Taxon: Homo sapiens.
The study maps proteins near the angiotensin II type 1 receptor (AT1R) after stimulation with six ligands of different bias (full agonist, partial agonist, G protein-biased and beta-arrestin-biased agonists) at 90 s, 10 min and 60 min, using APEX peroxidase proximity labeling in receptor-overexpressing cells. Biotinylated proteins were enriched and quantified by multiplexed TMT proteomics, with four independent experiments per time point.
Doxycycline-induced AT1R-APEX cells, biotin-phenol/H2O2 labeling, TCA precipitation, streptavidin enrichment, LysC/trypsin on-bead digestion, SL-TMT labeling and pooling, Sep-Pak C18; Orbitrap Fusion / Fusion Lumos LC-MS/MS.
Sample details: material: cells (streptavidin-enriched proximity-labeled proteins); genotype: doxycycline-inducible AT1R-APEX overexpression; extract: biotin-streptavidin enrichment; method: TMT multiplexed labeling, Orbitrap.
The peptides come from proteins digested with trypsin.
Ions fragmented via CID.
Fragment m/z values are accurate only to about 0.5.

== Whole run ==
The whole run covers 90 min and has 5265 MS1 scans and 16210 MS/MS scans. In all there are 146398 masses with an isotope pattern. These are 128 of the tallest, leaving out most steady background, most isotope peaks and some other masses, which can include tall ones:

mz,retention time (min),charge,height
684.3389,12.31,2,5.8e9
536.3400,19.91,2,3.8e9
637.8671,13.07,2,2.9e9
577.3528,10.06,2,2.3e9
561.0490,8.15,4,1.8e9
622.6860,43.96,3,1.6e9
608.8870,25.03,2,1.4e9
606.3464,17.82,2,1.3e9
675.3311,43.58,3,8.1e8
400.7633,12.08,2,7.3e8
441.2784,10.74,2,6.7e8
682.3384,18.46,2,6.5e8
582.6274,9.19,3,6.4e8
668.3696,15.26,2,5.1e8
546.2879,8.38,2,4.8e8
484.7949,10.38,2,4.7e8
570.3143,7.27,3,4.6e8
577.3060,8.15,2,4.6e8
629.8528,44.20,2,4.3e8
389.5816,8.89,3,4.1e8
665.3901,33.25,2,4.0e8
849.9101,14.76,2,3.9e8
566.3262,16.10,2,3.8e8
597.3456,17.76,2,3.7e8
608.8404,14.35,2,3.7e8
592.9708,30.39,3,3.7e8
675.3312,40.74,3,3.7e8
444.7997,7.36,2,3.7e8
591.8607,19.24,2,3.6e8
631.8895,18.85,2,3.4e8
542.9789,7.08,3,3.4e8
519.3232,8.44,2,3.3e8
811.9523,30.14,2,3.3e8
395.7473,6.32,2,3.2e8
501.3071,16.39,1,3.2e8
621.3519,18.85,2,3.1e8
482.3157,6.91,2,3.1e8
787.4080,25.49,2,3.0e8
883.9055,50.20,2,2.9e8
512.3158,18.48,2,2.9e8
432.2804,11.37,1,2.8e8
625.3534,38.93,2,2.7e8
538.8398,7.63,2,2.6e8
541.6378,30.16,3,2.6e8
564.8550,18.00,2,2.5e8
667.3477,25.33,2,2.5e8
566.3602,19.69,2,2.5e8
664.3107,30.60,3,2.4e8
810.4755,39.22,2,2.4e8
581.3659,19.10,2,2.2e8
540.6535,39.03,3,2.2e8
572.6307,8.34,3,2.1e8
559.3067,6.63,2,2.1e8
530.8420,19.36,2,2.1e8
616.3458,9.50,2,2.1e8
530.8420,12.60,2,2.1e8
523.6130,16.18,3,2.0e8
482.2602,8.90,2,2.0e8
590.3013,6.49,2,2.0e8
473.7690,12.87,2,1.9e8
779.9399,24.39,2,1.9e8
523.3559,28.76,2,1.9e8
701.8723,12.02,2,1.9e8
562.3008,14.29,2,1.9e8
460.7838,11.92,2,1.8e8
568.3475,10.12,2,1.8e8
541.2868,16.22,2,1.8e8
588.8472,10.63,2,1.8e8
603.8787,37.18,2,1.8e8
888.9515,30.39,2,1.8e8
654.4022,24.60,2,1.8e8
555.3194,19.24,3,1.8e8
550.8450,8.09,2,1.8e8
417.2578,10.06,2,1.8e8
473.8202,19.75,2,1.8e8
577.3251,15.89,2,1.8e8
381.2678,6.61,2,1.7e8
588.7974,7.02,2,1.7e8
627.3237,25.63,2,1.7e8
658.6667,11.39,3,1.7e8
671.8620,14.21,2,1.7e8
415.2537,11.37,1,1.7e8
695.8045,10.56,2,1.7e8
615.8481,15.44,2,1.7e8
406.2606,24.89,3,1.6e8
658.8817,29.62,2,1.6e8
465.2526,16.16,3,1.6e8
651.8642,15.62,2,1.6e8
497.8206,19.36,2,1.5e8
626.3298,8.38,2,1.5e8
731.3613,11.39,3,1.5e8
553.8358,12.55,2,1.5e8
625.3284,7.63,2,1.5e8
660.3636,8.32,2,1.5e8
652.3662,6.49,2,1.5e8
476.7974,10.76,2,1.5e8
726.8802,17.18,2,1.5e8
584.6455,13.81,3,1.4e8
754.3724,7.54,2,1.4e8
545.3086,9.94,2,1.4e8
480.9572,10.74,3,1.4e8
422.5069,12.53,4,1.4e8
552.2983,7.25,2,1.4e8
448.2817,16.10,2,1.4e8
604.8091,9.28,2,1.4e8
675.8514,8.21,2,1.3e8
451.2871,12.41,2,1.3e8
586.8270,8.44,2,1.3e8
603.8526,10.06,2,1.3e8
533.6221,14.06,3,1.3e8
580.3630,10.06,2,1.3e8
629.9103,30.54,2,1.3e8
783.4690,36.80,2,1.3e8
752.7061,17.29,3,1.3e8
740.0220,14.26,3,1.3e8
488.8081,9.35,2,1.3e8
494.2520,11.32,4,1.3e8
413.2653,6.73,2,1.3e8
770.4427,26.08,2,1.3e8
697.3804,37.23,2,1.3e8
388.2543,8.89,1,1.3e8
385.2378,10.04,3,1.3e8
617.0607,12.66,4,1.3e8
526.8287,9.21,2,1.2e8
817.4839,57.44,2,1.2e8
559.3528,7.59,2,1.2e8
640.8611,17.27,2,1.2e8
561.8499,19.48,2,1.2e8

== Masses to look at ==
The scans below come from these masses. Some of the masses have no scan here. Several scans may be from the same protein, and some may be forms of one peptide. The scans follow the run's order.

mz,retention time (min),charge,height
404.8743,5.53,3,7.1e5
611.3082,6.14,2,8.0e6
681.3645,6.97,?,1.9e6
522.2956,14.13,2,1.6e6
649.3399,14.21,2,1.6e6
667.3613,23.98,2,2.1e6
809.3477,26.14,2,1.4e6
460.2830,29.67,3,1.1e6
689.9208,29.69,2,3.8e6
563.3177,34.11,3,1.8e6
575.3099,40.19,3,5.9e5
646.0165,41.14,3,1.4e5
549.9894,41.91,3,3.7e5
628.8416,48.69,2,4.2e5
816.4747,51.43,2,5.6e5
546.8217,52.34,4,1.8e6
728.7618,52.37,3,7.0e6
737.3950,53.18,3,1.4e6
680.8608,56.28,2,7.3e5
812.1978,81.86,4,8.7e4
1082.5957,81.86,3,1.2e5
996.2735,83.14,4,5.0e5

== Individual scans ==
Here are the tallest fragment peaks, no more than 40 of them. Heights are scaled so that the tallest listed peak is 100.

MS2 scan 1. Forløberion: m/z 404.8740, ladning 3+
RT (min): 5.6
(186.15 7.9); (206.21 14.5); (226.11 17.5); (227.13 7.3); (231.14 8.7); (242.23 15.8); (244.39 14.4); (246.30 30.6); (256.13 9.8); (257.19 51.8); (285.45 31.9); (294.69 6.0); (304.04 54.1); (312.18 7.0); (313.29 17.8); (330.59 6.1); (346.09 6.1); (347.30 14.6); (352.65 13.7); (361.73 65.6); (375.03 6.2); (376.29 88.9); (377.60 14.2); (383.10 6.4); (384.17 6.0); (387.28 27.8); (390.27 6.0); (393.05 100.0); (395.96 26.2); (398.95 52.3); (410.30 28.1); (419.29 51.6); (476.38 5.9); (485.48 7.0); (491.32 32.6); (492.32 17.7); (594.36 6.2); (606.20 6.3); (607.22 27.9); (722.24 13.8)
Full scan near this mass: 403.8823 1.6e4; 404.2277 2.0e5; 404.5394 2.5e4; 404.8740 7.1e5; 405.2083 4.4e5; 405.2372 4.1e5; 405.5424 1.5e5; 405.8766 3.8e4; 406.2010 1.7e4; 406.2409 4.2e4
First choice: SRFTDDDK[TMT6plex] 95%
Protein: Rho GDP-dissociation inhibitor 1 (ARHGDIA, P52565)
Fragment assignments: {"376.29": "y1", "491.32": "y2", "606.20": "y3", "485.48": "y6^2+", "244.39": "b2", "607.22": "b5", "722.24": "b6", "419.29": "b7^2+", "476.38": "y6-H2O^2+", "226.11": "b2-H2O", "410.30": "b7-H2O^2+", "246.30": "y2^2+ or b4^2+", "304.04": "b5^2+ or y3^2+", "398.95": "parent-H2O^3+"}

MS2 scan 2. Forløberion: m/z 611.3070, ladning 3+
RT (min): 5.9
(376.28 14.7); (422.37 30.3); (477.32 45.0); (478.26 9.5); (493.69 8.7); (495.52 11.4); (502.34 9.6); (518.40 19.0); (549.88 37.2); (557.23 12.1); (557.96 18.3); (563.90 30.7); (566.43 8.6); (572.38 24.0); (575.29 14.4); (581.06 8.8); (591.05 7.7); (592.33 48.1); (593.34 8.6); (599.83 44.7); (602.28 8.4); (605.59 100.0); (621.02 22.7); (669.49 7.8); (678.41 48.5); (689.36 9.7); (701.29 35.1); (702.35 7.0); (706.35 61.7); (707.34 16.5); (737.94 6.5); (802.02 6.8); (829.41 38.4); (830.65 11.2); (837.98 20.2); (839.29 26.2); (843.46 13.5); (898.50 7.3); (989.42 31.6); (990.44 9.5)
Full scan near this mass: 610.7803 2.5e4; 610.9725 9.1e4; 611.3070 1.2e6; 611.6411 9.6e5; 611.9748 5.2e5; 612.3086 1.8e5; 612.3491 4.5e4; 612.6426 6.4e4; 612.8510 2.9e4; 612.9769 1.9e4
First choice: [TMT6plex]-ENVEQC[Carbamidomethyl]HNDTK[TMT6plex] 99%
Protein: Rho GTPase-activating protein 21 (ARHGAP21, Q5T5U3)
Fragment assignments: {"376.28": "y1", "477.32": "y2", "592.33": "y3", "706.35": "y4", "843.46": "y5", "422.37": "y5^2+", "502.34": "y6^2+", "566.43": "y7^2+", "572.38": "b3", "701.29": "b4", "829.41": "b5", "989.42": "b6", "495.52": "b6^2+", "563.90": "b7^2+", "621.02": "b8^2+", "678.41": "b9^2+", "575.29": "y3-NH3", "689.36": "y4-NH3", "557.23": "y7-H2O^2+", "669.49": "b9-H2O^2+", "605.59": "parent-H2O^3+", "478.26": "y2 isotope", "593.34": "y3 isotope", "702.35": "b4 isotope", "707.34": "y4 isotope", "990.44": "b6 isotope"}

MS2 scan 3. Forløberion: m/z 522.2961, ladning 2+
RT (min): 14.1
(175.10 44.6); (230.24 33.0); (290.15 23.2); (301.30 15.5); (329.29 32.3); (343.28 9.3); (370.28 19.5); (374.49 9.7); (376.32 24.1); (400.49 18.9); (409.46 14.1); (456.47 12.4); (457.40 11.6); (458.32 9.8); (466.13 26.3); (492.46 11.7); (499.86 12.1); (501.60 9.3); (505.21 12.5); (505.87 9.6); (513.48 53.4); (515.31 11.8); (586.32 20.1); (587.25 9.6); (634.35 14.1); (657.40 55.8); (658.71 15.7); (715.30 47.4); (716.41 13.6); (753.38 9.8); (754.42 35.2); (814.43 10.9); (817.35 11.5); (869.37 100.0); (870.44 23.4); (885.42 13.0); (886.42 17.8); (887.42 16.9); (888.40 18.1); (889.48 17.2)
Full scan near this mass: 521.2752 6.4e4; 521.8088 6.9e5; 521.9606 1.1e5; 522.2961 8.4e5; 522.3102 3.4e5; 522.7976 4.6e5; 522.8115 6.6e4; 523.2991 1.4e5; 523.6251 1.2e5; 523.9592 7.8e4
First choice: [TMT6plex]-VWAAPDR 99%
Protein: Ubiquitin carboxyl-terminal hydrolase 19 (USP19, O94966)
Fragment assignments: {"175.10": "y1", "290.15": "y2", "715.30": "y6", "329.29": "b1", "515.31": "b2", "586.32": "b3", "657.40": "b4", "754.42": "b5", "869.37": "b6", "301.30": "a1", "513.48": "parent-H2O^2+", "587.25": "b3 isotope", "716.41": "y6 isotope", "870.44": "b6 isotope"}

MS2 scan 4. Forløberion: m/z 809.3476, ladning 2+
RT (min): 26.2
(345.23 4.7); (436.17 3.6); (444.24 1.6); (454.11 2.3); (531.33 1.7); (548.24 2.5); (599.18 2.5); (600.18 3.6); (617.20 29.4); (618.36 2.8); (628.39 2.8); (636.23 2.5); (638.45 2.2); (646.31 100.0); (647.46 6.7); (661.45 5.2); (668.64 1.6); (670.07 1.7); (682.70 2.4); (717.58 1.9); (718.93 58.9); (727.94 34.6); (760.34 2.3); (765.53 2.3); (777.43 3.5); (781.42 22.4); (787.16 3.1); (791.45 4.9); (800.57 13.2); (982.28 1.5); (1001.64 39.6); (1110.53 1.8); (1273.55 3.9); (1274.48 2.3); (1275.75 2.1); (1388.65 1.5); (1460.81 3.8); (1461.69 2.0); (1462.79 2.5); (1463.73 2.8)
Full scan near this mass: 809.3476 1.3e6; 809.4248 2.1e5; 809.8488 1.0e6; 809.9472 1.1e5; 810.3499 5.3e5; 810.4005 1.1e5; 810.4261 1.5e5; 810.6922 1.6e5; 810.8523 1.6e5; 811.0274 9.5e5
First choice: [TMT6plex]-DYQYSDQGIDY with a sodium ion in place of a proton (+21.982 Da) (unlocalised) 40%
Protein: Calponin-3 (CNN3, Q15417), if the peptide is right
Fragment assignments: {"617.20": "y5", "1273.55": "y10", "345.23": "b1", "636.23": "b3", "1001.64": "b6", "599.18": "y5-H2O", "600.18": "y5-NH3", "781.42": "b4-H2O", "800.57": "parent-H2O^2+", "1274.48": "y10 isotope"}

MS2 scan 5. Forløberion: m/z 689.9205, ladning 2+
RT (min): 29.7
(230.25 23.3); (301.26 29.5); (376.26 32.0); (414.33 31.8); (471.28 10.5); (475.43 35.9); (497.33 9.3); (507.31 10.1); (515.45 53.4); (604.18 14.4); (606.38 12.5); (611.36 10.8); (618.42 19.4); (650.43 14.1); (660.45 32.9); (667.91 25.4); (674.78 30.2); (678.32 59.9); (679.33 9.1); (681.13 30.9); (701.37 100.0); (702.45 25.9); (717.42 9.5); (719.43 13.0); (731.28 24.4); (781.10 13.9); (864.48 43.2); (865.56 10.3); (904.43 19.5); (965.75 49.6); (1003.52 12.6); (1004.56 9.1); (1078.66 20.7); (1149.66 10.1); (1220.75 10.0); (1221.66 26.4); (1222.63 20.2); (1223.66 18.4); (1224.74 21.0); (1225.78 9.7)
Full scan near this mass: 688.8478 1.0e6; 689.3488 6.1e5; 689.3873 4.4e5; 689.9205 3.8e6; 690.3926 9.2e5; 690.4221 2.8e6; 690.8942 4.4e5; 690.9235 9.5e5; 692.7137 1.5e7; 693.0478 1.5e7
First choice: [TMT6plex]-ALTYPEVK[TMT6plex] 99%
Protein: Ras GTPase-activating-like protein IQGAP2 (IQGAP2, Q13576)
Fragment assignments: {"376.26": "y1", "475.43": "y2", "604.18": "y3", "701.37": "y4", "864.48": "y5", "965.75": "y6", "1078.66": "y7", "301.26": "b1", "414.33": "b2", "515.45": "b3", "678.32": "b4", "904.43": "b6", "1003.52": "b7", "497.33": "b3-H2O", "660.45": "b4-H2O", "650.43": "a4", "681.13": "parent-H2O^2+", "679.33": "b4 isotope", "702.45": "y4 isotope", "865.56": "y5 isotope", "1004.56": "b7 isotope"}

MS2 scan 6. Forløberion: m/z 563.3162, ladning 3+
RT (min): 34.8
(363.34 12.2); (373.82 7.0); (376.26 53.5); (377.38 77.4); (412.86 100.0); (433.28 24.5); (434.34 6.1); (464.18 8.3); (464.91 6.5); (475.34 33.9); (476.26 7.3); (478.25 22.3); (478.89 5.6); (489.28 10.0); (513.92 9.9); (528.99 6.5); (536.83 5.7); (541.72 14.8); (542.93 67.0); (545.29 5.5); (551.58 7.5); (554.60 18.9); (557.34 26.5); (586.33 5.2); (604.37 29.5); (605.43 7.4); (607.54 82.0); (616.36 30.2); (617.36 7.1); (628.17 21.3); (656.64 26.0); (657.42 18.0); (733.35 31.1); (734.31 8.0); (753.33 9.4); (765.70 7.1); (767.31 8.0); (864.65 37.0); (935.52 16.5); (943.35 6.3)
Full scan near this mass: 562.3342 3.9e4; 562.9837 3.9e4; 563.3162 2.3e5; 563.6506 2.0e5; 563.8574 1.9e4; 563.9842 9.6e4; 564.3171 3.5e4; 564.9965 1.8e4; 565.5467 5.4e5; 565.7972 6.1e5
First choice: [TMT6plex]-ALMAHAMEEVK[TMT6plex] 99%
Protein: KH domain-containing, RNA-binding, signal transduction-associated protein 1 (KHDRBS1, Q07666)
Fragment assignments: {"376.26": "y1", "475.34": "y2", "604.37": "y3", "733.35": "y4", "864.65": "y5", "935.52": "y6", "536.83": "y7^2+", "545.29": "b3", "616.36": "b4", "753.33": "b5", "377.38": "b5^2+", "412.86": "b6^2+", "478.25": "b7^2+", "542.93": "b8^2+", "607.54": "b9^2+", "656.64": "b10^2+", "586.33": "y3-H2O", "557.34": "parent-H2O^3+", "476.26": "y2 isotope", "605.43": "y3 isotope", "617.36": "b4 isotope", "734.31": "y4 isotope"}

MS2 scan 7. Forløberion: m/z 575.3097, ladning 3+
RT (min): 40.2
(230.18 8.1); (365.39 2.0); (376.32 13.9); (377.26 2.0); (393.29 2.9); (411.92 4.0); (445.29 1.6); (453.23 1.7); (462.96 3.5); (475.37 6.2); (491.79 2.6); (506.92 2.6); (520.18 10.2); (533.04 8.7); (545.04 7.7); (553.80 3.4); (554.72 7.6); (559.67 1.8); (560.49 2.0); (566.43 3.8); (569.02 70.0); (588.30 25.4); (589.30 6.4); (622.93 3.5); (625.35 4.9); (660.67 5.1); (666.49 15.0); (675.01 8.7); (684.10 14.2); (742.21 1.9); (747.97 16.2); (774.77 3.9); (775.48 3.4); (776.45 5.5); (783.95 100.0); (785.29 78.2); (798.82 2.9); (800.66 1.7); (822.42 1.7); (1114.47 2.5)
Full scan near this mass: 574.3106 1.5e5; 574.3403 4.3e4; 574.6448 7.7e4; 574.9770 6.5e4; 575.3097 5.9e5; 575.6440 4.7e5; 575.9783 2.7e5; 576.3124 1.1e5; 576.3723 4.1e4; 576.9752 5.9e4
First choice: [TMT6plex]-YSYVC[Carbamidomethyl]PDLVK[TMT6plex] with a sodium ion in place of a proton (+21.982 Da); the site is not settled 90%
Protein: Actin-related protein 3 (ACTR3, P61158)
Fragment assignments: {"376.32": "y1", "475.37": "y2", "588.30": "y3", "822.42": "y5", "411.92": "y5^2+", "622.93": "y8^2+", "666.49": "y9^2+", "393.29": "b1", "569.02": "b7^2+", "675.01": "b9^2+", "377.26": "y1 isotope", "589.30": "y3 isotope"}

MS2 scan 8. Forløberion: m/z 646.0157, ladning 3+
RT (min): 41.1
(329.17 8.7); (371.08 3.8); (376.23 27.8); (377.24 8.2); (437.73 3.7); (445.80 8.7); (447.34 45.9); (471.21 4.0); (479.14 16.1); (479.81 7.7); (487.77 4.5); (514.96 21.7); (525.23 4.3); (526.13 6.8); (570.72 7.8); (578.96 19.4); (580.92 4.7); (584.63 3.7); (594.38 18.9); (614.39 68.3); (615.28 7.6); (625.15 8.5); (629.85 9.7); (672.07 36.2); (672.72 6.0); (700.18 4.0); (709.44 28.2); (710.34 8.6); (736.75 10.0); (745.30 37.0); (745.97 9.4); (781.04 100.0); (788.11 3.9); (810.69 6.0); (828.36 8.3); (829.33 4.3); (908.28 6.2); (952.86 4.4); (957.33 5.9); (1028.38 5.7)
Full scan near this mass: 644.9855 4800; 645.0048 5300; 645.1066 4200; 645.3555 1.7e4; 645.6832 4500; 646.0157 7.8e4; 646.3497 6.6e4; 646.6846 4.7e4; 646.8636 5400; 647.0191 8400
First choice: [TMT6plex]-VWNAQEAQADFAK[TMT6plex] 99%
Protein: AH receptor-interacting protein (AIP, O00170)
Fragment assignments: {"376.23": "y1", "447.34": "y2", "594.38": "y3", "709.44": "y4", "908.28": "y6", "329.17": "b1", "700.18": "b4", "828.36": "b5", "957.33": "b6", "479.14": "b6^2+", "1028.38": "b7", "514.96": "b7^2+", "578.96": "b8^2+", "614.39": "b9^2+", "672.07": "b10^2+", "745.30": "b11^2+", "781.04": "b12^2+", "445.80": "y6-H2O^2+", "377.24": "y1 isotope", "710.34": "y4 isotope", "829.33": "b5 isotope"}

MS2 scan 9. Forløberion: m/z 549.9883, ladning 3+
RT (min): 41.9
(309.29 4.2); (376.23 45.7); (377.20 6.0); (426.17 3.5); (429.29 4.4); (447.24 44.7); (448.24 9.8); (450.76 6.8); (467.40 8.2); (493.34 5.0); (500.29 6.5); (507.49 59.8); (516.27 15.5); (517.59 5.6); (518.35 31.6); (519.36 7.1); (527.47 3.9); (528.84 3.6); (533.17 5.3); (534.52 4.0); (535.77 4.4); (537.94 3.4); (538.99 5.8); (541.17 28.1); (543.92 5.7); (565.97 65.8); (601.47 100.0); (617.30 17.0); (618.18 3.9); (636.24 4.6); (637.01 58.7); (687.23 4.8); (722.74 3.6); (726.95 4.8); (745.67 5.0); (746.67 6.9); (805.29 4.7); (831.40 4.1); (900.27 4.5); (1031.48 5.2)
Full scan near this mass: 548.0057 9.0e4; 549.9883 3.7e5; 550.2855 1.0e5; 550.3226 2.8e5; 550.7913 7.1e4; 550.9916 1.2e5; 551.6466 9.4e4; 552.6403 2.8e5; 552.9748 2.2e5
First choice: [TMT6plex]-SAETLWNIQK[TMT6plex] 75%
Protein: L-lactate dehydrogenase C chain (LDHC, P07864), if the peptide is right
Fragment assignments: {"376.23": "y1", "617.30": "y3", "309.29": "y3^2+", "565.97": "y7^2+", "1031.48": "b7", "637.01": "b9^2+", "516.27": "b7^2+ or y6^2+", "377.20": "y1 isotope"}

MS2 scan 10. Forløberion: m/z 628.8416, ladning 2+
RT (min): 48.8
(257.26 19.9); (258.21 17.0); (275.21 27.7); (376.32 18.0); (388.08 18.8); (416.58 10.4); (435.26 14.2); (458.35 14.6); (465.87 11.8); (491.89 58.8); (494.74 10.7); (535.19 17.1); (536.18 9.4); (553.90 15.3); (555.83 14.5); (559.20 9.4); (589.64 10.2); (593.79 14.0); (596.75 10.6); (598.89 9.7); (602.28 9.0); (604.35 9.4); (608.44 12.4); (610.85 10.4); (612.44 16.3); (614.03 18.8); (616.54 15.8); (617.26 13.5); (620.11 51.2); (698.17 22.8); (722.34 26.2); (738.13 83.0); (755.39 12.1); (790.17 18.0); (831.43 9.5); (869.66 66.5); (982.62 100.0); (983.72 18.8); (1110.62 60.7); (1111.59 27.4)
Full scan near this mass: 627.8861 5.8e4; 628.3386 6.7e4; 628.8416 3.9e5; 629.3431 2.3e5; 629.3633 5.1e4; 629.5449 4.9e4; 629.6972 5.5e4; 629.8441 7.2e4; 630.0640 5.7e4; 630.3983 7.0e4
First choice: [TMT6plex]-DITYFIQQ 99%
Protein: Actin-related protein 3 (ACTR3, P61158) (or a close relative)
Fragment assignments: {"275.21": "y2", "388.08": "y3", "535.19": "y4", "698.17": "y5", "458.35": "b2", "559.20": "b3", "722.34": "b4", "869.66": "b5", "982.62": "b6", "1110.62": "b7", "257.26": "y2-H2O", "620.11": "parent-H2O^2+", "983.72": "b6 isotope", "1111.59": "b7 isotope"}

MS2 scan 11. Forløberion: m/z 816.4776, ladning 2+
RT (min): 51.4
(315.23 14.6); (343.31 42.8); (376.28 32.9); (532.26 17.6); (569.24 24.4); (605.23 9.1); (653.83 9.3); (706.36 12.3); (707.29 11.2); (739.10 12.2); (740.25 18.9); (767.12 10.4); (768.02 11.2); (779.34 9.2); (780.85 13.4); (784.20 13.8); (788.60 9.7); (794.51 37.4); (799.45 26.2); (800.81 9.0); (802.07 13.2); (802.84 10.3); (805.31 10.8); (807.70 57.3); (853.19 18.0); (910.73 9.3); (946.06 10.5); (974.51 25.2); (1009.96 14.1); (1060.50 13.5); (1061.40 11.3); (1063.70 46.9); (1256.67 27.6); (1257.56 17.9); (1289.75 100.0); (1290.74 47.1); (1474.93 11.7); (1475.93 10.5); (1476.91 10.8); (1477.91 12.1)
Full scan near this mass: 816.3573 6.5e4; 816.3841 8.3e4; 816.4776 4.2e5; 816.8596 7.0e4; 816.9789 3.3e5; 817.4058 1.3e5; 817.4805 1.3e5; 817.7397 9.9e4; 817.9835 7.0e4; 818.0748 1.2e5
First choice: [TMT6plex]-LPEPLFTNDK[TMT6plex] 98%
Protein: Rho GTPase-activating protein 21 (ARHGAP21, Q5T5U3)
Fragment assignments: {"376.28": "y1", "605.23": "y3", "706.36": "y4", "1063.70": "y7", "532.26": "y7^2+", "1289.75": "y9", "343.31": "b1", "569.24": "b3", "779.34": "b5", "1256.67": "b9", "315.23": "a1", "807.70": "parent-H2O^2+", "1257.56": "b9 isotope", "1290.74": "y9 isotope"}

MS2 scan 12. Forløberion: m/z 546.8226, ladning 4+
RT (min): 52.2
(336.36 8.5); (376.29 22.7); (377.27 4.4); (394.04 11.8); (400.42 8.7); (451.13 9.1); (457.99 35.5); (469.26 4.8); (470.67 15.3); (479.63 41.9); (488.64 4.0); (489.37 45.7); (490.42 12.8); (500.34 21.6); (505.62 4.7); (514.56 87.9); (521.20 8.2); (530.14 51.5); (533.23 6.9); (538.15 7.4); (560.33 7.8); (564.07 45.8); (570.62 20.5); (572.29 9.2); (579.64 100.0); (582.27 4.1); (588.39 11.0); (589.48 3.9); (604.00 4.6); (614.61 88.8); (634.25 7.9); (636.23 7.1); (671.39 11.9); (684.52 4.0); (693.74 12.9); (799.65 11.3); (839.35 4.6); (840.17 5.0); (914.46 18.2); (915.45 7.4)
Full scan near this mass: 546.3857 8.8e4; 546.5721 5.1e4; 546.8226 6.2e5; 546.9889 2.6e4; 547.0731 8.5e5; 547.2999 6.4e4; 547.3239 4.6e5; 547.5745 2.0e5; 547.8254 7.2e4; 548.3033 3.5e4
First choice: [TMT6plex]-VDQVQDIVTGNPTVIK[TMT6plex] 99%
Protein: Ras GTPase-activating-like protein IQGAP2 (IQGAP2, Q13576)
Fragment assignments: {"376.29": "y1", "489.37": "y2", "588.39": "y3", "394.04": "y5^2+", "479.63": "y7^2+", "530.14": "y8^2+", "579.64": "y9^2+", "693.74": "y11^2+", "572.29": "b3", "671.39": "b4", "400.42": "b5^2+", "914.46": "b6", "564.07": "b8^2+", "614.61": "b9^2+", "684.52": "y11-H2O^2+", "336.36": "b4^2+ or y4-H2O^2+", "377.27": "y1 isotope", "490.42": "y2 isotope", "589.48": "y3 isotope", "915.45": "b6 isotope"}

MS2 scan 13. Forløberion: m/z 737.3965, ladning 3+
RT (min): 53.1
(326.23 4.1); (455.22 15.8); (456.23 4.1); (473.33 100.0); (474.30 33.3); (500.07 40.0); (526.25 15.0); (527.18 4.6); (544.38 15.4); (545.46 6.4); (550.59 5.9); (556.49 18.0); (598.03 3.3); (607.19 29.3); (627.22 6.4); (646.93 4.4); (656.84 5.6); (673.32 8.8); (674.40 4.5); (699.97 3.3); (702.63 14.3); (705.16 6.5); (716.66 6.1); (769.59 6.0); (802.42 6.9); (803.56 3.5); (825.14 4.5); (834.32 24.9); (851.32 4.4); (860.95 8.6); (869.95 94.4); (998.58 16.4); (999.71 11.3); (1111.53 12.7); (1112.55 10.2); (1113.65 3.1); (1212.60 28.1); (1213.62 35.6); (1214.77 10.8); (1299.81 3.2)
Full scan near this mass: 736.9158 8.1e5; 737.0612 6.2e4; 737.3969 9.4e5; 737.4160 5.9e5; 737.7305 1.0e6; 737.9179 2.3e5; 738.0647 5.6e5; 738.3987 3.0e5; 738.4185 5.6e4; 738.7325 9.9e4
First choice: [TMT6plex]-AEEYEFLTPVEEAPK[TMT6plex] 99%
Protein: Rho GDP-dissociation inhibitor 1 (ARHGDIA, P52565)
Fragment assignments: {"473.33": "y2", "544.38": "y3", "673.32": "y4", "802.42": "y5", "998.58": "y7", "500.07": "y7^2+", "550.59": "y8^2+", "851.32": "b5", "1111.53": "b7", "556.49": "b7^2+", "1212.60": "b8", "705.16": "b10^2+", "769.59": "b11^2+", "455.22": "y2-H2O", "825.14": "b12-H2O^2+", "607.19": "y9^2+ or b8^2+", "834.32": "b12^2+ or b5-NH3", "456.23": "y2-H2O isotope", "474.30": "y2 isotope", "545.46": "y3 isotope", "674.40": "y4 isotope", "803.56": "y5 isotope", "999.71": "y7 isotope", "1112.55": "b7 isotope"}

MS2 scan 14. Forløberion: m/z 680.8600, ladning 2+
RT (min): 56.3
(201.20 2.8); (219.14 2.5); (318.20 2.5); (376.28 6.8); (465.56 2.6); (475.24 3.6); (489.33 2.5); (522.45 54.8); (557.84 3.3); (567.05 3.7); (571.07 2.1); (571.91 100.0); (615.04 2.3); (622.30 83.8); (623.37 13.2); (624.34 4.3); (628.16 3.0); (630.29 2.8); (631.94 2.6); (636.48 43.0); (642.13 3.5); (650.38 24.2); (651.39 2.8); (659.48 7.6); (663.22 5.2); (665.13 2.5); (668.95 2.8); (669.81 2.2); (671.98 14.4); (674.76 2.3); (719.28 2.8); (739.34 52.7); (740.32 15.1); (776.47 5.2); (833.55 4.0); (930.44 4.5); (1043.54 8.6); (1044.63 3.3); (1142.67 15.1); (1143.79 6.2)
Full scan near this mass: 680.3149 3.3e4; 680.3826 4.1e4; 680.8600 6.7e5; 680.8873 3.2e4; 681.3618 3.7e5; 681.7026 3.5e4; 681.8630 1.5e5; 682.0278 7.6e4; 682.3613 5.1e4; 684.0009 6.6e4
First choice: [TMT6plex]-NMFPPNLVEA 99%
Protein: Excitatory amino acid transporter 1 (SLC1A3, P43003) (or a close relative)
Fragment assignments: {"219.14": "y2", "318.20": "y3", "739.34": "y7", "475.24": "b2", "622.30": "b3", "719.28": "b4", "930.44": "b6", "1043.54": "b7", "1142.67": "b8", "671.98": "parent-H2O^2+", "623.37": "b3 isotope", "740.32": "y7 isotope", "1044.63": "b7 isotope", "1143.79": "b8 isotope"}

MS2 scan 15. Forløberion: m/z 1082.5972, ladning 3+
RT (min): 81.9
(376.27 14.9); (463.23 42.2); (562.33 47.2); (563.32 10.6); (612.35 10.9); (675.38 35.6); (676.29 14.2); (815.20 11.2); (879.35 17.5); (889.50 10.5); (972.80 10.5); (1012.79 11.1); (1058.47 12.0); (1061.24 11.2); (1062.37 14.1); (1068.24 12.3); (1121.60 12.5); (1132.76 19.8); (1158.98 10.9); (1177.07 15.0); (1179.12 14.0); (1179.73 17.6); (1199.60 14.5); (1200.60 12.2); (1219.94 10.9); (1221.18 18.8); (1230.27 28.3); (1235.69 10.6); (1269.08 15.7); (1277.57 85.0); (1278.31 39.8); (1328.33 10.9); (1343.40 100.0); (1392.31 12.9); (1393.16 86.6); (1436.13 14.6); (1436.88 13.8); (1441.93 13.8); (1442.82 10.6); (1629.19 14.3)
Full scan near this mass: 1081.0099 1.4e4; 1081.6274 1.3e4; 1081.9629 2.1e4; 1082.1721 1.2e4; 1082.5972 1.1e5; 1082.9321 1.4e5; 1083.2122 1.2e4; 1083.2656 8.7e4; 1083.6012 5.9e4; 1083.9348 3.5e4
First choice: [TMT6plex]-GILVASDSGAVELWELDENETLIVSK[TMT6plex] 90%
Protein: Methylosome protein WDR77 (WDR77, Q9BQA1)
Fragment assignments: {"376.27": "y1", "463.23": "y2", "562.33": "y3", "675.38": "y4", "889.50": "y6", "1132.76": "y8", "612.35": "b4", "1199.60": "b11", "879.35": "b15^2+", "1179.12": "b20^2+", "1392.31": "b24^2+", "1436.13": "b25^2+", "1277.57": "b22-H2O^2+", "563.32": "y3 isotope", "676.29": "y4 isotope", "1200.60": "b11 isotope"}

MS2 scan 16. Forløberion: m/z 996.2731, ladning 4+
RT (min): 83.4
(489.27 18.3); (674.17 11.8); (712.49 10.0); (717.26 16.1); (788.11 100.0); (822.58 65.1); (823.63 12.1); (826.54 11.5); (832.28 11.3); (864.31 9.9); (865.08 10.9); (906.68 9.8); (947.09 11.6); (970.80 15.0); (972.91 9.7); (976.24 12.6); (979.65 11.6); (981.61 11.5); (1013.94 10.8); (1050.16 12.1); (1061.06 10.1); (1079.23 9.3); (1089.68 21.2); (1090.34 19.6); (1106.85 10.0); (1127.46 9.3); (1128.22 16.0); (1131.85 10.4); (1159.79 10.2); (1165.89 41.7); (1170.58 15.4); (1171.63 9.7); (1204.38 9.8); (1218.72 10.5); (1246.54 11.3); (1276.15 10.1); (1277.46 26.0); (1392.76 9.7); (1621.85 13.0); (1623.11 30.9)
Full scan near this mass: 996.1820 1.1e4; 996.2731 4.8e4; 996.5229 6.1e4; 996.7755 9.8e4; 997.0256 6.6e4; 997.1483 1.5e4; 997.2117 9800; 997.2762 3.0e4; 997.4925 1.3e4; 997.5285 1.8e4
First choice: no peptide assigned

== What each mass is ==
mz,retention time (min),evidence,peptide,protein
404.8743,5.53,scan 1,SRFTDDDK[TMT6plex],ARHGDIA
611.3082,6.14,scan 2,[TMT6plex]-ENVEQC[Carbamidomethyl]HNDTK[TMT6plex],ARHGAP21
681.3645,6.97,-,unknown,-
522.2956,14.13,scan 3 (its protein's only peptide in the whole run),[TMT6plex]-VWAAPDR,USP19 (rests on one peptide)
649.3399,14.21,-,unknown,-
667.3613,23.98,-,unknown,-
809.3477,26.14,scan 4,"[TMT6plex]-DYQYSDQGIDY, carrying a sodium ion in place of a proton (+21.982 Da) at an undetermined site (only a guess)","CNN3, if the peptide is right"
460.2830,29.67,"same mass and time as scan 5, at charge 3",[TMT6plex]-ALTYPEVK[TMT6plex],IQGAP2
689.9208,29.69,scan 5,[TMT6plex]-ALTYPEVK[TMT6plex],IQGAP2
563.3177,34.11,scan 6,[TMT6plex]-ALMAHAMEEVK[TMT6plex],KHDRBS1
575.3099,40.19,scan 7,[TMT6plex]-YSYVC[Carbamidomethyl]PDLVK[TMT6plex] with a sodium ion in place of a proton (+21.982 Da); the site is not settled,ACTR3
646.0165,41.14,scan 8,[TMT6plex]-VWNAQEAQADFAK[TMT6plex],AIP
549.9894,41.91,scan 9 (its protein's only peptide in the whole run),[TMT6plex]-SAETLWNIQK[TMT6plex] (uncertain),"LDHC, if the peptide is right (rests on one peptide)"
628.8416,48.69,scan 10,[TMT6plex]-DITYFIQQ,ACTR3 (or a close relative)
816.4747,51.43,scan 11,[TMT6plex]-LPEPLFTNDK[TMT6plex],ARHGAP21
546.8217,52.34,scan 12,[TMT6plex]-VDQVQDIVTGNPTVIK[TMT6plex],IQGAP2
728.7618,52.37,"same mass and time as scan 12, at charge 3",[TMT6plex]-VDQVQDIVTGNPTVIK[TMT6plex],IQGAP2
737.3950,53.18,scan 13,[TMT6plex]-AEEYEFLTPVEEAPK[TMT6plex],ARHGDIA
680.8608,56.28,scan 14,[TMT6plex]-NMFPPNLVEA,SLC1A3 (or a close relative)
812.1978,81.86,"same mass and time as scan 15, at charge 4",[TMT6plex]-GILVASDSGAVELWELDENETLIVSK[TMT6plex],WDR77
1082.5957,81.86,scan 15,[TMT6plex]-GILVASDSGAVELWELDENETLIVSK[TMT6plex],WDR77
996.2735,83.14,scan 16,unknown,-

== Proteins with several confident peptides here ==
- Scans 1 and 13: 2 peptides of Rho GDP-dissociation inhibitor 1 (ARHGDIA, P52565). These scans cover residues 153-167 and 179-186 of its 204 residues.
- Scans 2 and 11: 2 peptides of Rho GTPase-activating protein 21 (ARHGAP21, Q5T5U3). These scans cover residues 1230-1239 and 1445-1455 of its 1958 residues.
- Scans 5 and 12: 2 peptides of Ras GTPase-activating-like protein IQGAP2 (IQGAP2, Q13576). These scans cover residues 951-966 and 1034-1041 of its 1575 residues.
- Scans 7 and 10: 2 peptides of Actin-related protein 3 (ACTR3, P61158). These scans cover residues 199-206 and 231-240 of its 418 residues. 1 of the peptides could also come from a close relative.